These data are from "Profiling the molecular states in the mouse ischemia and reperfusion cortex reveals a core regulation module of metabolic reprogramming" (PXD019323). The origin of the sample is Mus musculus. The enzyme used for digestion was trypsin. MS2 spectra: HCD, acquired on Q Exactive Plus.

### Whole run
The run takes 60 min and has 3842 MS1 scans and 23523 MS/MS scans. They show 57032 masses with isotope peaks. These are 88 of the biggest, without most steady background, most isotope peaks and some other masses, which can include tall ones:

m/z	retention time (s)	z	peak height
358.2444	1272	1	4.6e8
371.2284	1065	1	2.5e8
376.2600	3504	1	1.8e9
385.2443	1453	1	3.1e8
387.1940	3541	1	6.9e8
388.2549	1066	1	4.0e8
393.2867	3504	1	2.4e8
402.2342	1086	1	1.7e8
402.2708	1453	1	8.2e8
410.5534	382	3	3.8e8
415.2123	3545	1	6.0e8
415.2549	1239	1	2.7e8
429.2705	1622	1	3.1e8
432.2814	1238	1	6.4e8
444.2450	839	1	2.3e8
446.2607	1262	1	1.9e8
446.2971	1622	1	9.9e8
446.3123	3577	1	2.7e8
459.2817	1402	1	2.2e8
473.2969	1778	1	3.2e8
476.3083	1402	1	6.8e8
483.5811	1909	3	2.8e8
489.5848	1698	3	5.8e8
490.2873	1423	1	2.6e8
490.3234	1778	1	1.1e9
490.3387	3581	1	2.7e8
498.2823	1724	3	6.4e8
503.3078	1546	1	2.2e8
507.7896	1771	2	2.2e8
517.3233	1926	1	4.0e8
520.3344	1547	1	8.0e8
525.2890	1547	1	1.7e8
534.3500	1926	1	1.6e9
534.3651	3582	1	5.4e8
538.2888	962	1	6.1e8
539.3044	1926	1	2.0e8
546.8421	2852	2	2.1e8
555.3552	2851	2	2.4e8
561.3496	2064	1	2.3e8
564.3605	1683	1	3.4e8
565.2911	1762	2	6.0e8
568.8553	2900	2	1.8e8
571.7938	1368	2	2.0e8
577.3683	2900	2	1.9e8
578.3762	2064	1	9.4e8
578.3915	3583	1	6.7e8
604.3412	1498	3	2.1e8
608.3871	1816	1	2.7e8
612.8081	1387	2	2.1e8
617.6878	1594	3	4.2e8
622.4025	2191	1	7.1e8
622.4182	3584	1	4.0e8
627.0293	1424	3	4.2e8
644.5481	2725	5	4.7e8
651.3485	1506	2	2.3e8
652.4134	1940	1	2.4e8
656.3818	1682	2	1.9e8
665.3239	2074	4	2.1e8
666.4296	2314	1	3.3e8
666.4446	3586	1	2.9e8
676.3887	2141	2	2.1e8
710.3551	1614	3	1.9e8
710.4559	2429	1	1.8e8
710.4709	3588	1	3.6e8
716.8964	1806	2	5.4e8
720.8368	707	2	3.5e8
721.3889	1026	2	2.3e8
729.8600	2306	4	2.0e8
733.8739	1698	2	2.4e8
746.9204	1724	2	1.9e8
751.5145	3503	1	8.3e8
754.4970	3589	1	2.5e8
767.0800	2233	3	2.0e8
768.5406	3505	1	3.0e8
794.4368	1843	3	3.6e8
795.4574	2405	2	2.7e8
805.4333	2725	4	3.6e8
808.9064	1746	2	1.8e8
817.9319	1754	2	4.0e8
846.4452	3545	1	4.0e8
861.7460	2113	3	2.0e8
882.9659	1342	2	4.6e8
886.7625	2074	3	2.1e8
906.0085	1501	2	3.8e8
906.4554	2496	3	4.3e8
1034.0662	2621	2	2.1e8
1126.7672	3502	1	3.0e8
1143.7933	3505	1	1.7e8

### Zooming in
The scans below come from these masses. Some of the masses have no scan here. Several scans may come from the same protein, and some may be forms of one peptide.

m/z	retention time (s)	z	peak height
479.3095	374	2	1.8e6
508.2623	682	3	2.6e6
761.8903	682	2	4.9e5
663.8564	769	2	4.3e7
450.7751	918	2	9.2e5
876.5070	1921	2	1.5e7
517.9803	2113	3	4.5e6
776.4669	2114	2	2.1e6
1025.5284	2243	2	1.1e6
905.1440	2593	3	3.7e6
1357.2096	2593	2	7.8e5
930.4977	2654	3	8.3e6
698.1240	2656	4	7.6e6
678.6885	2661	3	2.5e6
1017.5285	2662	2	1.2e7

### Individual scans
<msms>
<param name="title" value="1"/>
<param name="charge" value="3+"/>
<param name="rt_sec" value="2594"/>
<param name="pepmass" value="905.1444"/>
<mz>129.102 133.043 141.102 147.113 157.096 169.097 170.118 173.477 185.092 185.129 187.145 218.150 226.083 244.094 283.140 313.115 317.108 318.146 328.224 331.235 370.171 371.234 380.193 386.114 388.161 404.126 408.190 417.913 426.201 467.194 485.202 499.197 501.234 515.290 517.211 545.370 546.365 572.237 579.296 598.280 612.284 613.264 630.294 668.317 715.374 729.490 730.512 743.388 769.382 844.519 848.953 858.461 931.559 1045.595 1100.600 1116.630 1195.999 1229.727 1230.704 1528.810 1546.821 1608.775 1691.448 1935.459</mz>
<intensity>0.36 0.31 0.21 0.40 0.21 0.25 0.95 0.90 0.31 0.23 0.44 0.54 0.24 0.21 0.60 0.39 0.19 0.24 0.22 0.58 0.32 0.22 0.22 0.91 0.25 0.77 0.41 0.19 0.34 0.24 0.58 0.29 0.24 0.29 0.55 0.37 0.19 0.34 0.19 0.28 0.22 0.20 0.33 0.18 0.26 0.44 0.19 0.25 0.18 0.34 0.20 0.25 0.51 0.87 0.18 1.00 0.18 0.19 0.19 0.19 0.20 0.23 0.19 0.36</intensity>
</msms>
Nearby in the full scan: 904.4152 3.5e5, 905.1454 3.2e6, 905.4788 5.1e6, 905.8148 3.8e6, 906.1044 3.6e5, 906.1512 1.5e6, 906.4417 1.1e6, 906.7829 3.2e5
What it could be:
* ENC[Carbamidomethyl]LILAVSPANSDLANSDALK[hydroxyisobutyryl]IAK (0.90)
From: Dynamin-1 (Dnm1, P39053)
Peak labels: 147.113 = y1 | 218.150 = y2 | 331.235 = y3 | 545.370 = y4 | 729.490 = y6 | 844.519 = y7 | 931.559 = y8 | 1045.595 = y9 | 1116.630 = y10 | 1229.727 = y11 | 244.094 = b2 | 404.126 = b3 | 517.211 = b4 | 630.294 = b5 | 743.388 = b6 | 129.102 = y1-H2O | 1528.810 = y14-NH3 | 848.953 = y16-NH3^2 | 226.083 = b2-H2O | 386.114 = b3-H2O | 499.197 = b4-H2O | 612.284 = b5-H2O | 613.264 = b5-NH3 | 141.102 = internal PA-CO | 157.096 = internal SP-CO | 169.097 = internal PA | 185.092 = internal SP | 185.129 = internal LA | 283.140 = internal PAN | 328.224 = internal LK[hydroxyisobutyryl] | 370.171 = internal SPAN | 371.234 = internal LAVS | 485.202 = internal PANSD | 133.043 = C(cam) immonium

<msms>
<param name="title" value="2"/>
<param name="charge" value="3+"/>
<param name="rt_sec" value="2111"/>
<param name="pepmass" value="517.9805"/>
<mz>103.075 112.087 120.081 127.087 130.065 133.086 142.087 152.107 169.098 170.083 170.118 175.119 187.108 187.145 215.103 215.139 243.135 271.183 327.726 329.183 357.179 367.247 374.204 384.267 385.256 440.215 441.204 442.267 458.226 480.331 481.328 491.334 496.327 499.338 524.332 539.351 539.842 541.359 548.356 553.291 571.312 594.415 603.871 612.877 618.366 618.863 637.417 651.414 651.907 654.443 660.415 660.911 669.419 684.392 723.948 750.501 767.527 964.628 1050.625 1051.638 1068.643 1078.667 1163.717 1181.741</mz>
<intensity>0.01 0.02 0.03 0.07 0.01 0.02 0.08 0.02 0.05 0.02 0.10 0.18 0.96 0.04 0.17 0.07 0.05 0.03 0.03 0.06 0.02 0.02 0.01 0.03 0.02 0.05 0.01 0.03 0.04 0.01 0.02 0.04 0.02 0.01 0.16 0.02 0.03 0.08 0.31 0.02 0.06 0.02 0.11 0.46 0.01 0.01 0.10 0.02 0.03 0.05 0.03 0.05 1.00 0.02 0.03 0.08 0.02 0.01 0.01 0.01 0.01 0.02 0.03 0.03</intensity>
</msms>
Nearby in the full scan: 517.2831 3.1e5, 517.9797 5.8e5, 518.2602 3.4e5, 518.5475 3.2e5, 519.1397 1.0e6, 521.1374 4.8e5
What it could be:
* DVLENK[hydroxyisobutyryl]LLPLRR (0.90)
From: Dynamin-1 (Dnm1, P39053) (or a close relative)
Peak labels: 175.119 = y1 | 541.359 = y4 | 271.183 = y4^2 | 654.443 = y5 | 327.726 = y5^2 | 767.527 = y6 | 384.267 = y6^2 | 491.334 = y7^2 | 548.356 = y8^2 | 612.877 = y9^2 | 669.419 = y10^2 | 215.103 = b2 | 524.332 = y4-NH3 | 637.417 = y5-NH3 | 750.501 = y6-NH3 | 964.628 = y7-NH3 | 1078.667 = y8-NH3 | 539.842 = y8-NH3^2 | 603.871 = y9-H2O^2 | 660.415 = y10-H2O^2 | 660.911 = y10-NH3^2 | 187.108 = a2 | 215.139 = internal LE-CO | 243.135 = internal LE | 329.183 = internal NK[hydroxyisobutyryl] | 357.179 = internal LEN | 367.247 = internal PLR | 440.215 = internal ENK[hydroxyisobutyryl]-H2O | 442.267 = internal NK[hydroxyisobutyryl]L | 458.226 = internal ENK[hydroxyisobutyryl] | 480.331 = internal LPLR | 571.312 = internal LENK[hydroxyisobutyryl] | 112.087 = R-NH3 immonium

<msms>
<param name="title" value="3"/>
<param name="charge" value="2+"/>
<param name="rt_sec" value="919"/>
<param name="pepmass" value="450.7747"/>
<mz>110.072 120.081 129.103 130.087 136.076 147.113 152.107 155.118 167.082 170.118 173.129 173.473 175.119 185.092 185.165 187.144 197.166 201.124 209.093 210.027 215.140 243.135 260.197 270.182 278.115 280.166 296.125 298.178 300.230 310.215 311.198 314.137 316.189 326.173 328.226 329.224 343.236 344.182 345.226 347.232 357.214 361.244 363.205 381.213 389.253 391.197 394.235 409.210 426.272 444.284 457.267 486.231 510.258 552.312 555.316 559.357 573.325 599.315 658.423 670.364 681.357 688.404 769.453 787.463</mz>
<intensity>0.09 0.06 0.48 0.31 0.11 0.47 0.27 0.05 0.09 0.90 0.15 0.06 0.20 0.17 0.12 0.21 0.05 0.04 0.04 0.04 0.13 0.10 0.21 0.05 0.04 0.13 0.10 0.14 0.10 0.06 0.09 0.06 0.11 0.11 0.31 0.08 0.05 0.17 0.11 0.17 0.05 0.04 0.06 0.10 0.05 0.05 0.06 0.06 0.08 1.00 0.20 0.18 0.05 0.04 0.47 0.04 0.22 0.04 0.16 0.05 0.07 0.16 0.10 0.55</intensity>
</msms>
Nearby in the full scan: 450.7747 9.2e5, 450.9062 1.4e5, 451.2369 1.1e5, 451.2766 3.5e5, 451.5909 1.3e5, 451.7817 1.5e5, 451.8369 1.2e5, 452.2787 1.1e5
What it could be:
* LK[hydroxyisobutyryl]EPSIK (0.45)
* LK[hydroxyisobutyryl]EPSLK (0.45)
The I/L forms fit the peaks equally well.
From: a variant or close relative of Dynamin-1 (Dnm1, P39053)
Peak labels, taking the likeliest candidate: 147.113 = y1 | 260.197 = y2 | 347.232 = y3 | 444.284 = y4 | 573.325 = y5 | 787.463 = y6 | 394.235 = y6^2 | 328.226 = b2 | 457.267 = b3 | 129.103 = y1-H2O | 130.087 = y1-NH3 | 329.224 = y3-H2O | 426.272 = y4-H2O | 555.316 = y5-H2O | 769.453 = y6-H2O | 310.215 = b2-H2O | 311.198 = b2-NH3 | 300.230 = a2 | 167.082 = internal PS-H2O | 173.129 = internal SI-CO | 185.092 = internal PS | 201.124 = internal SI | 280.166 = internal PSI-H2O | 296.125 = internal EPS-H2O | 298.178 = internal PSI | 314.137 = internal EPS | 316.189 = internal K[hydroxyisobutyryl]E-CO | 326.173 = internal K[hydroxyisobutyryl]E-H2O | 344.182 = internal K[hydroxyisobutyryl]E

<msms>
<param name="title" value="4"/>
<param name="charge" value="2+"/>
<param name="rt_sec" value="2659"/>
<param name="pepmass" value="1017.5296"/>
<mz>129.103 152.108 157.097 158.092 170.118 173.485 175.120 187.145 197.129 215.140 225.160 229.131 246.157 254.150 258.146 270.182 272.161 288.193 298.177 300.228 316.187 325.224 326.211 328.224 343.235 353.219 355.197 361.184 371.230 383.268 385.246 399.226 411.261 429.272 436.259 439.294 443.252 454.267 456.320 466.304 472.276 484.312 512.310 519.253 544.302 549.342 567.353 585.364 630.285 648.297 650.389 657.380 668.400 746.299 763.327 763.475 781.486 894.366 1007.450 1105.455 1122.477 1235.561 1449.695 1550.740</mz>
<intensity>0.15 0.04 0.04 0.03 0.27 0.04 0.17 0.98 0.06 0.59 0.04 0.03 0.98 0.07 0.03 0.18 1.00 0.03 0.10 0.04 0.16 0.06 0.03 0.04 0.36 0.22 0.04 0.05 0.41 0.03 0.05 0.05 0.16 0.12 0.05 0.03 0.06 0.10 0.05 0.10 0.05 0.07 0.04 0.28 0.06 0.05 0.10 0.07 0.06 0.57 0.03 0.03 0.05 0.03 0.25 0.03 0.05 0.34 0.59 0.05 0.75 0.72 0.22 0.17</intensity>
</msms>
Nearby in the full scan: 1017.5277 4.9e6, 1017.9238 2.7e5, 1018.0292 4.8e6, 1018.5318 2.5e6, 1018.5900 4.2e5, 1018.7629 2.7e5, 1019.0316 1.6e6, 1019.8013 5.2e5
What it could be:
* TIGVITK[hydroxyisobutyryl]LDLMDEGTDAR (0.90)
From: Dynamin-1 (Dnm1, P39053) (or a close relative)
Peak labels: 175.120 = y1 | 246.157 = y2 | 361.184 = y3 | 519.253 = y5 | 648.297 = y6 | 763.327 = y7 | 894.366 = y8 | 1007.450 = y9 | 1122.477 = y10 | 1235.561 = y11 | 1449.695 = y12 | 1550.740 = y13 | 215.140 = b2 | 272.161 = b3 | 371.230 = b4 | 484.312 = b5 | 585.364 = b6 | 158.092 = y1-NH3 | 229.131 = y2-NH3 | 630.285 = y6-H2O | 746.299 = y7-NH3 | 1105.455 = y10-NH3 | 197.129 = b2-H2O | 254.150 = b3-H2O | 353.219 = b4-H2O | 466.304 = b5-H2O | 567.353 = b6-H2O | 781.486 = b7-H2O | 187.145 = a2 | 343.235 = a4 | 456.320 = a5 | 129.103 = internal GV-CO | 157.097 = internal GV | 270.182 = internal IGV | 288.193 = internal TK[hydroxyisobutyryl]-CO | 298.177 = internal TK[hydroxyisobutyryl]-H2O | 300.228 = internal K[hydroxyisobutyryl]L-CO | 316.187 = internal TK[hydroxyisobutyryl] | 328.224 = internal K[hydroxyisobutyryl]L | 383.268 = internal IGVI | 411.261 = internal ITK[hydroxyisobutyryl]-H2O | 429.272 = internal ITK[hydroxyisobutyryl] | 443.252 = internal K[hydroxyisobutyryl]LD | 544.302 = internal TK[hydroxyisobutyryl]LD

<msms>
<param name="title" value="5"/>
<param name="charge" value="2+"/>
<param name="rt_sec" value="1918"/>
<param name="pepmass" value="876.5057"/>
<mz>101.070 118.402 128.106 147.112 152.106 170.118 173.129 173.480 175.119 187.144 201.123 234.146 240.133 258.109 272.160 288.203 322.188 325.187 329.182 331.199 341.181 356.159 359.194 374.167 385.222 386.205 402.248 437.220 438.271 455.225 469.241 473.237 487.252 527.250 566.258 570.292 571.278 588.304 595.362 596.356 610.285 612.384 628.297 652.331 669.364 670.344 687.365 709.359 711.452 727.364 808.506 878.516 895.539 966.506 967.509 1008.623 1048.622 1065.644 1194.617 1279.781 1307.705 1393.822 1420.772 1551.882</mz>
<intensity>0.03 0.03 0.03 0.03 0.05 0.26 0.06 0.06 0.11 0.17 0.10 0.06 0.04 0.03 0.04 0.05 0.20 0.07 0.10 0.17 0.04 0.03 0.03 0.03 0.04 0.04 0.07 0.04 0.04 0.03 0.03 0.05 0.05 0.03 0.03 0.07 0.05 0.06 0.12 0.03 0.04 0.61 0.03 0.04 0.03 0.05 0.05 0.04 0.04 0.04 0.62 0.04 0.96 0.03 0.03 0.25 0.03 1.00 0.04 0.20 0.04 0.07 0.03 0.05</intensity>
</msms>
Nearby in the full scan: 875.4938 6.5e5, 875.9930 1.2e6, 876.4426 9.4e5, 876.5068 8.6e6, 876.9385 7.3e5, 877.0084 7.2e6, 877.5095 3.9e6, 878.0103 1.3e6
What it could be:
* VTGTNK[hydroxyisobutyryl]GISPVPINLR (0.90)
From: Dynamin-1 (Dnm1, P39053) (or a close relative)
Peak labels: 175.119 = y1 | 288.203 = y2 | 402.248 = y3 | 612.384 = y5 | 711.452 = y6 | 808.506 = y7 | 895.539 = y8 | 1008.623 = y9 | 1065.644 = y10 | 1279.781 = y11 | 1393.822 = y12 | 1551.882 = y14 | 201.123 = b2 | 359.194 = b4 | 473.237 = b5 | 687.365 = b6 | 385.222 = y3-NH3 | 595.362 = y5-NH3 | 878.516 = y8-NH3 | 1048.622 = y10-NH3 | 240.133 = b3-H2O | 341.181 = b4-H2O | 455.225 = b5-H2O | 669.364 = b6-H2O | 670.344 = b6-NH3 | 727.364 = b7-NH3 | 173.129 = a2 | 331.199 = a4 | 272.160 = internal K[hydroxyisobutyryl]G | 325.187 = internal PIN | 329.182 = internal NK[hydroxyisobutyryl] | 374.167 = internal TGTN | 386.205 = internal NK[hydroxyisobutyryl]G | 438.271 = internal PINL | 487.252 = internal GTNK[hydroxyisobutyryl]

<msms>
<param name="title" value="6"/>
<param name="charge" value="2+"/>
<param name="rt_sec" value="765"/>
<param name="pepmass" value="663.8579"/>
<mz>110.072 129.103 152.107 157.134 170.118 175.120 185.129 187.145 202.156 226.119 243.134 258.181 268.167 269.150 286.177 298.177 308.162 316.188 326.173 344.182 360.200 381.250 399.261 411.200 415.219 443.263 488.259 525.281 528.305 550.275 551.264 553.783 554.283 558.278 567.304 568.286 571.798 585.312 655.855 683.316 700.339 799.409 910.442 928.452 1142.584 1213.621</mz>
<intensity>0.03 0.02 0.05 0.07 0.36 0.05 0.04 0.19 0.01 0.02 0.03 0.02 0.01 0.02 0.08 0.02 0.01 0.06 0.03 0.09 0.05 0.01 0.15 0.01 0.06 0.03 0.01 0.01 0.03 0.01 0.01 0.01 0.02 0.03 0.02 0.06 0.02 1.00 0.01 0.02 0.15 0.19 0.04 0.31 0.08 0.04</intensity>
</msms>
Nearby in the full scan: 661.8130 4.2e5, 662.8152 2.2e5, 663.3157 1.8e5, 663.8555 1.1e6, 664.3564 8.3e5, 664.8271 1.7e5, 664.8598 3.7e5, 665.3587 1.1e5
What it could be:
* IAK[hydroxyisobutyryl]EVDPQGQR (0.90)
From: Dynamin-1 (Dnm1, P39053)
Peak labels: 175.120 = y1 | 360.200 = y3 | 488.259 = y4 | 585.312 = y5 | 700.339 = y6 | 799.409 = y7 | 928.452 = y8 | 1142.584 = y9 | 571.798 = y9^2 | 1213.621 = y10 | 185.129 = b2 | 399.261 = b3 | 528.305 = b4 | 568.286 = y5-NH3 | 683.316 = y6-NH3 | 910.442 = y8-H2O | 381.250 = b3-H2O | 157.134 = a2 | 226.119 = internal PQ | 258.181 = internal AK[hydroxyisobutyryl]-CO | 286.177 = internal AK[hydroxyisobutyryl] | 316.188 = internal K[hydroxyisobutyryl]E-CO | 326.173 = internal K[hydroxyisobutyryl]E-H2O | 344.182 = internal K[hydroxyisobutyryl]E | 411.200 = internal PQGQ | 415.219 = internal AK[hydroxyisobutyryl]E | 558.278 = internal K[hydroxyisobutyryl]EVD

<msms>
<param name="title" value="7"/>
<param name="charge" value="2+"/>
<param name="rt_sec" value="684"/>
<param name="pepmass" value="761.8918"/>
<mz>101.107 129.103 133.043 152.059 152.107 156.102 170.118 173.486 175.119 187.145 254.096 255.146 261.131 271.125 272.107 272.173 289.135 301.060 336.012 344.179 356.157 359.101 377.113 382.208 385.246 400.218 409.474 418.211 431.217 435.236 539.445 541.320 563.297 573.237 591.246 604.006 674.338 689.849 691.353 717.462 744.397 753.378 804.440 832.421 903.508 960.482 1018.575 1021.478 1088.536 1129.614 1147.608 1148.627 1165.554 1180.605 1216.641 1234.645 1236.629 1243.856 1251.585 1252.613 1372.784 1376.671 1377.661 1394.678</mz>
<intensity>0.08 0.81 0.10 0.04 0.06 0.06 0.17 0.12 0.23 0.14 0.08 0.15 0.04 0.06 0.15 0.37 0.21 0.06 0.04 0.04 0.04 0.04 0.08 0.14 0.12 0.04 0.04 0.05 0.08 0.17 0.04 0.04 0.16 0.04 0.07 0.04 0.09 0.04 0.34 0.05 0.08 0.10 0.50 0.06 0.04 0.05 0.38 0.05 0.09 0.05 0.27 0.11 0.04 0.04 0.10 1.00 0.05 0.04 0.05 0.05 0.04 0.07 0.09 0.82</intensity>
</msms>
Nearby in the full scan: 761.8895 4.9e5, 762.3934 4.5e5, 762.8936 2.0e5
What it could be:
* KC[Carbamidomethyl]SEK[hydroxyisobutyryl]LQQYPR (0.90)
From: a variant or close relative of Dynamin-1 (Dnm1, P39053)
Peak labels: 175.119 = y1 | 272.173 = y2 | 435.236 = y3 | 563.297 = y4 | 691.353 = y5 | 804.440 = y6 | 1018.575 = y7 | 1147.608 = y8 | 1234.645 = y9 | 1394.678 = y10 | 289.135 = b2 | 832.421 = b6 | 960.482 = b7 | 1088.536 = b8 | 255.146 = y2-NH3 | 418.211 = y3-NH3 | 674.338 = y5-NH3 | 1129.614 = y8-H2O | 1216.641 = y9-H2O | 1376.671 = y10-H2O | 1377.661 = y10-NH3 | 271.125 = b2-H2O | 272.107 = b2-NH3 | 101.107 = a1 | 753.378 = parent-NH3^2 | 359.101 = internal C[Carbamidomethyl]SE-H2O | 377.113 = internal C[Carbamidomethyl]SE | 431.217 = internal SEK[hydroxyisobutyryl] | 591.246 = internal C[Carbamidomethyl]SEK[hydroxyisobutyryl] | 133.043 = C(cam) immonium

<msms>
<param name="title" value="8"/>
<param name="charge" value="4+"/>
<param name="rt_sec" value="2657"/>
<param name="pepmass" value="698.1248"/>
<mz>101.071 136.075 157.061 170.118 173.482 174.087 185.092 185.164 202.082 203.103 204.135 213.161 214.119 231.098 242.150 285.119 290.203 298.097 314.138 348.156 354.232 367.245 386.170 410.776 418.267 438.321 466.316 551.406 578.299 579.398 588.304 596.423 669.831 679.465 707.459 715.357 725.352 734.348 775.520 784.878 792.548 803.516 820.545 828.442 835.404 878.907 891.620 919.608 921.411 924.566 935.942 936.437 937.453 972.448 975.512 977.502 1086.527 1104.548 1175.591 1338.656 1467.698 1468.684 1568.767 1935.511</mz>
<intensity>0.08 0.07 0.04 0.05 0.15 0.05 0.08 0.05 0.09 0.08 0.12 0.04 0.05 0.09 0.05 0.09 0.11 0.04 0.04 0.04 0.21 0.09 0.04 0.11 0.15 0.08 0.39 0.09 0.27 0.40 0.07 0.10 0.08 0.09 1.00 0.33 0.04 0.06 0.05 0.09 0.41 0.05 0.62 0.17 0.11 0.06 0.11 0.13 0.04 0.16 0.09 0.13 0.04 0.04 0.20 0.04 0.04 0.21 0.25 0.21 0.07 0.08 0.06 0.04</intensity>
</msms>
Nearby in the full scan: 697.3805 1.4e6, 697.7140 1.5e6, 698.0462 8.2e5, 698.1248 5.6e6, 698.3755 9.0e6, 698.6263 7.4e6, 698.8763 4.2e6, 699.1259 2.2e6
What it could be:
* RPLVLQLVNSTTEYAEFLHC[Carbamidomethyl]K[hydroxyisobutyryl]GK (0.90)
From: Dynamin-1 (Dnm1, P39053)
Peak labels: 204.135 = y2 | 418.267 = y3 | 578.299 = y4 | 715.357 = y5 | 828.442 = y6 | 975.512 = y7 | 1104.548 = y8 | 1175.591 = y9 | 588.304 = y9^2 | 1338.656 = y10 | 669.831 = y10^2 | 1467.698 = y11 | 734.348 = y11^2 | 784.878 = y12^2 | 835.404 = y13^2 | 935.942 = y15^2 | 367.245 = b3 | 466.316 = b4 | 579.398 = b5 | 290.203 = b5^2 | 707.459 = b6 | 354.232 = b6^2 | 820.545 = b7 | 410.776 = b7^2 | 919.608 = b8 | 725.352 = y11-H2O^2 | 803.516 = b7-NH3 | 438.321 = a4 | 551.406 = a5 | 679.465 = a6 | 792.548 = a7 | 891.620 = a8 | 174.087 = internal NS-CO | 185.092 = internal TT-H2O | 185.164 = internal LV-CO | 202.082 = internal NS | 203.103 = internal TT | 213.161 = internal LV | 214.119 = internal VN | 231.098 = internal TE | 242.150 = internal LQ | 298.097 = internal HC[Carbamidomethyl] | 348.156 = internal AEF | 101.071 = Q immonium | 136.075 = Y immonium | 936.437 = y15^2 13C

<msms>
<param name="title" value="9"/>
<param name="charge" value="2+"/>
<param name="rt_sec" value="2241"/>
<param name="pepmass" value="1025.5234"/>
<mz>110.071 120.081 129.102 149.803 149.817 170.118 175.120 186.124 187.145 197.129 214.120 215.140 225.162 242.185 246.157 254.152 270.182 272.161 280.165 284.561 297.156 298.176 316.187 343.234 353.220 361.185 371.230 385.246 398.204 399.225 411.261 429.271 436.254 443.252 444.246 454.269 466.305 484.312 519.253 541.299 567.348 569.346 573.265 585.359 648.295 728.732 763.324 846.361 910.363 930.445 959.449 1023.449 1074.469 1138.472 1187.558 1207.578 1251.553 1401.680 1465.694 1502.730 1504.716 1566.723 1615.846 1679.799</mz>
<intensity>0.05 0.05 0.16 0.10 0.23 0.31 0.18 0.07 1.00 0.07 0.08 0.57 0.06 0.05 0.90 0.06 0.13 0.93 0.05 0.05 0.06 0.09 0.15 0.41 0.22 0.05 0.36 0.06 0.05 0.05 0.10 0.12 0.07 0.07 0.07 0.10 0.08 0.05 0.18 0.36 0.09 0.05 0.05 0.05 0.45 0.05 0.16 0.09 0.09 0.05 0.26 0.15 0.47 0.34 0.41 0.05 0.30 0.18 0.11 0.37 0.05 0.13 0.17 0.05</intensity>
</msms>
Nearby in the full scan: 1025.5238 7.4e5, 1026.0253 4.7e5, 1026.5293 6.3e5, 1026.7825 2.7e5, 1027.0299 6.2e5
Relative to scan 4, the neutral mass is about 15.99 Da heavier. The peaks in common include that scan's b5, b6, y1, y2, y3, y5, y6 and y7. Shifted by that mass: that scan's y8 to 910.363, y9 to 1023.449, y10 to 1138.472, y11 to 1251.553, y12 to 1465.694.
What it could be:
* TIGVITK[hydroxyisobutyryl]LDLM[Oxidation]DEGTDAR (0.90)
From: Dynamin-1 (Dnm1, P39053) (or a close relative)
Peak labels: 175.120 = y1 | 246.157 = y2 | 361.185 = y3 | 519.253 = y5 | 648.295 = y6 | 763.324 = y7 | 910.363 = y8 | 1023.449 = y9 | 1138.472 = y10 | 1251.553 = y11 | 1465.694 = y12 | 1566.723 = y13 | 1679.799 = y14 | 215.140 = b2 | 272.161 = b3 | 371.230 = b4 | 484.312 = b5 | 585.359 = b6 | 846.361 = y8-CH4SO | 959.449 = y9-CH4SO | 1074.469 = y10-CH4SO | 1187.558 = y11-CH4SO | 1401.680 = y12-CH4SO | 1502.730 = y13-CH4SO | 197.129 = b2-H2O | 254.152 = b3-H2O | 353.220 = b4-H2O | 466.305 = b5-H2O | 567.348 = b6-H2O | 187.145 = a2 | 343.234 = a4 | 270.182 = internal IGV | 298.176 = internal TK[hydroxyisobutyryl]-H2O | 316.187 = internal TK[hydroxyisobutyryl] | 411.261 = internal ITK[hydroxyisobutyryl]-H2O | 429.271 = internal ITK[hydroxyisobutyryl] | 443.252 = internal K[hydroxyisobutyryl]LD

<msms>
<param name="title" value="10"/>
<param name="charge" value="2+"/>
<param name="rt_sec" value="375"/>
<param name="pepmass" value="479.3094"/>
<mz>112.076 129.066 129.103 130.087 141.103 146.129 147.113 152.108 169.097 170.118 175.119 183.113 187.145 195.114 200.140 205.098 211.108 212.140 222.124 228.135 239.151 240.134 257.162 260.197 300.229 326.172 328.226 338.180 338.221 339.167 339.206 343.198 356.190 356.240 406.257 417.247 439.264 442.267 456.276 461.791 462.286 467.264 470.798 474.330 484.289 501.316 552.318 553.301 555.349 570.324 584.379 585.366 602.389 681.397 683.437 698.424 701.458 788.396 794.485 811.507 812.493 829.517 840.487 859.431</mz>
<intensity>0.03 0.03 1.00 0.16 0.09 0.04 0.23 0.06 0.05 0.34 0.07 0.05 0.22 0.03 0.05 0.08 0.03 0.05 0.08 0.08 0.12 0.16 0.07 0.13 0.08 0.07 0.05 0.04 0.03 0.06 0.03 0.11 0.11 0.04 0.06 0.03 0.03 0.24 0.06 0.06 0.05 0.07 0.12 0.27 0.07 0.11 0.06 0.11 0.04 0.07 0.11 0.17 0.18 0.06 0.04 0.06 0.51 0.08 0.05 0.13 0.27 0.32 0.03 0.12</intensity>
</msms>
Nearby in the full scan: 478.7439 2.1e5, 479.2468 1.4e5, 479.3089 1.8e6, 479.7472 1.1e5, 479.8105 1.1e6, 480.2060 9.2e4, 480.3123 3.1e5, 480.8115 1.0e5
What it could be:
* KQVQK[hydroxyisobutyryl]LK (0.90)
From: a variant or close relative of Dynamin-1 (Dnm1, P39053)
Peak labels: 147.113 = y1 | 260.197 = y2 | 474.330 = y3 | 602.389 = y4 | 701.458 = y5 | 829.517 = y6 | 257.162 = b2 | 484.289 = b4 | 698.424 = b5 | 811.507 = b6 | 406.257 = b6^2 | 129.103 = y1-H2O | 130.087 = y1-NH3 | 584.379 = y4-H2O | 585.366 = y4-NH3 | 812.493 = y6-NH3 | 239.151 = b2-H2O | 240.134 = b2-NH3 | 338.221 = b3-H2O | 339.206 = b3-NH3 | 467.264 = b4-NH3 | 681.397 = b5-NH3 | 794.485 = b6-NH3 | 470.798 = parent-NH3^2 | 200.140 = internal QV-CO | 228.135 = internal QV | 300.229 = internal K[hydroxyisobutyryl]L-CO | 328.226 = internal K[hydroxyisobutyryl]L | 343.198 = internal QK[hydroxyisobutyryl] | 442.267 = internal VQK[hydroxyisobutyryl] | 555.349 = internal VQK[hydroxyisobutyryl]L | 570.324 = internal QVQK[hydroxyisobutyryl]

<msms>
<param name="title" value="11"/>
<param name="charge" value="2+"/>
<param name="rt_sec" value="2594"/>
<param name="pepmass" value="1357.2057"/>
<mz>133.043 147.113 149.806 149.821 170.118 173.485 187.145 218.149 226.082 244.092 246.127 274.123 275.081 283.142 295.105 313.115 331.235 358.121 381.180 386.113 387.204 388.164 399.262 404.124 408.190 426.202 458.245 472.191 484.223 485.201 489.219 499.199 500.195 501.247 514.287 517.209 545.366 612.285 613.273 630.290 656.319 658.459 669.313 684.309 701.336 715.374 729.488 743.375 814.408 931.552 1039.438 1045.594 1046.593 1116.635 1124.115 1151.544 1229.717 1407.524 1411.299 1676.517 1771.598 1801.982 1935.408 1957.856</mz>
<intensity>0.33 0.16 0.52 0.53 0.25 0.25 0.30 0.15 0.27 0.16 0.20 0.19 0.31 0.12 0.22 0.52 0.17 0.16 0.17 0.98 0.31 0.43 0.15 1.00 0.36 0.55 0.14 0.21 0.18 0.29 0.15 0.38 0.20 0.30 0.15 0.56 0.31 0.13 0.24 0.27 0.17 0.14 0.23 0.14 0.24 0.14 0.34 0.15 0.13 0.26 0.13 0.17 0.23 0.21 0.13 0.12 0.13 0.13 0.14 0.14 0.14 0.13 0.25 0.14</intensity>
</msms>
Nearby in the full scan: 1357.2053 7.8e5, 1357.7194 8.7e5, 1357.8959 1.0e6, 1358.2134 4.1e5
Same neutral mass as scan 1, at another charge and at about the same time. The peaks in common include scan 1's y2, y3, y4, y6, y8, y9, y10 and y11.
What it could be:
* ENC[Carbamidomethyl]LILAVSPANSDLANSDALK[hydroxyisobutyryl]IAK (0.85)
From: Dynamin-1 (Dnm1, P39053)
Peak labels: 147.113 = y1 | 218.149 = y2 | 331.235 = y3 | 545.366 = y4 | 658.459 = y5 | 729.488 = y6 | 931.552 = y8 | 1045.594 = y9 | 1116.635 = y10 | 1229.717 = y11 | 244.092 = b2 | 404.124 = b3 | 517.209 = b4 | 630.290 = b5 | 743.375 = b6 | 814.408 = b7 | 226.082 = b2-H2O | 386.113 = b3-H2O | 499.199 = b4-H2O | 612.285 = b5-H2O | 613.273 = b5-NH3 | 283.142 = internal PAN | 387.204 = internal C[Carbamidomethyl]LI | 388.164 = internal NC[Carbamidomethyl]L | 399.262 = internal ALK[hydroxyisobutyryl] | 485.201 = internal PANSD | 501.247 = internal NC[Carbamidomethyl]LI | 514.287 = internal DALK[hydroxyisobutyryl] | 133.043 = C(cam) immonium

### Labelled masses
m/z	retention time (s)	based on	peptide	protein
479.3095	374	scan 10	KQVQK[hydroxyisobutyryl]LK	a variant or close relative of Dnm1
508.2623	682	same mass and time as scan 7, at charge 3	KC[Carbamidomethyl]SEK[hydroxyisobutyryl]LQQYPR	a variant or close relative of Dnm1
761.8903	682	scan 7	KC[Carbamidomethyl]SEK[hydroxyisobutyryl]LQQYPR	a variant or close relative of Dnm1
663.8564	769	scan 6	IAK[hydroxyisobutyryl]EVDPQGQR	Dnm1
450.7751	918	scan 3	LK[hydroxyisobutyryl]EPSIK (I or L uncertain)	a variant or close relative of Dnm1
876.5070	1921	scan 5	VTGTNK[hydroxyisobutyryl]GISPVPINLR	Dnm1 (or a close relative)
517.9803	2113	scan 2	DVLENK[hydroxyisobutyryl]LLPLRR	Dnm1 (or a close relative)
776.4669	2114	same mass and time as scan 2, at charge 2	DVLENK[hydroxyisobutyryl]LLPLRR	Dnm1 (or a close relative)
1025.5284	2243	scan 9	TIGVITK[hydroxyisobutyryl]LDLM[Oxidation]DEGTDAR	Dnm1 (or a close relative)
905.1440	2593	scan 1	ENC[Carbamidomethyl]LILAVSPANSDLANSDALK[hydroxyisobutyryl]IAK	Dnm1
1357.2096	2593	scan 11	ENC[Carbamidomethyl]LILAVSPANSDLANSDALK[hydroxyisobutyryl]IAK	Dnm1
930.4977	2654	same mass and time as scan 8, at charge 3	RPLVLQLVNSTTEYAEFLHC[Carbamidomethyl]K[hydroxyisobutyryl]GK	Dnm1
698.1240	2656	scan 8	RPLVLQLVNSTTEYAEFLHC[Carbamidomethyl]K[hydroxyisobutyryl]GK	Dnm1
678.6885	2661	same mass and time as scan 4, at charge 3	TIGVITK[hydroxyisobutyryl]LDLMDEGTDAR	Dnm1 (or a close relative)
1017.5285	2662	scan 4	TIGVITK[hydroxyisobutyryl]LDLMDEGTDAR	Dnm1 (or a close relative)

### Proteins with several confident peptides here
- Scans 1, 2, 3, 4, 5, 6, 7, 8, 9, 10 and 11: 9 peptides of Dynamin-1 (Dnm1, P39053) or of its close relatives.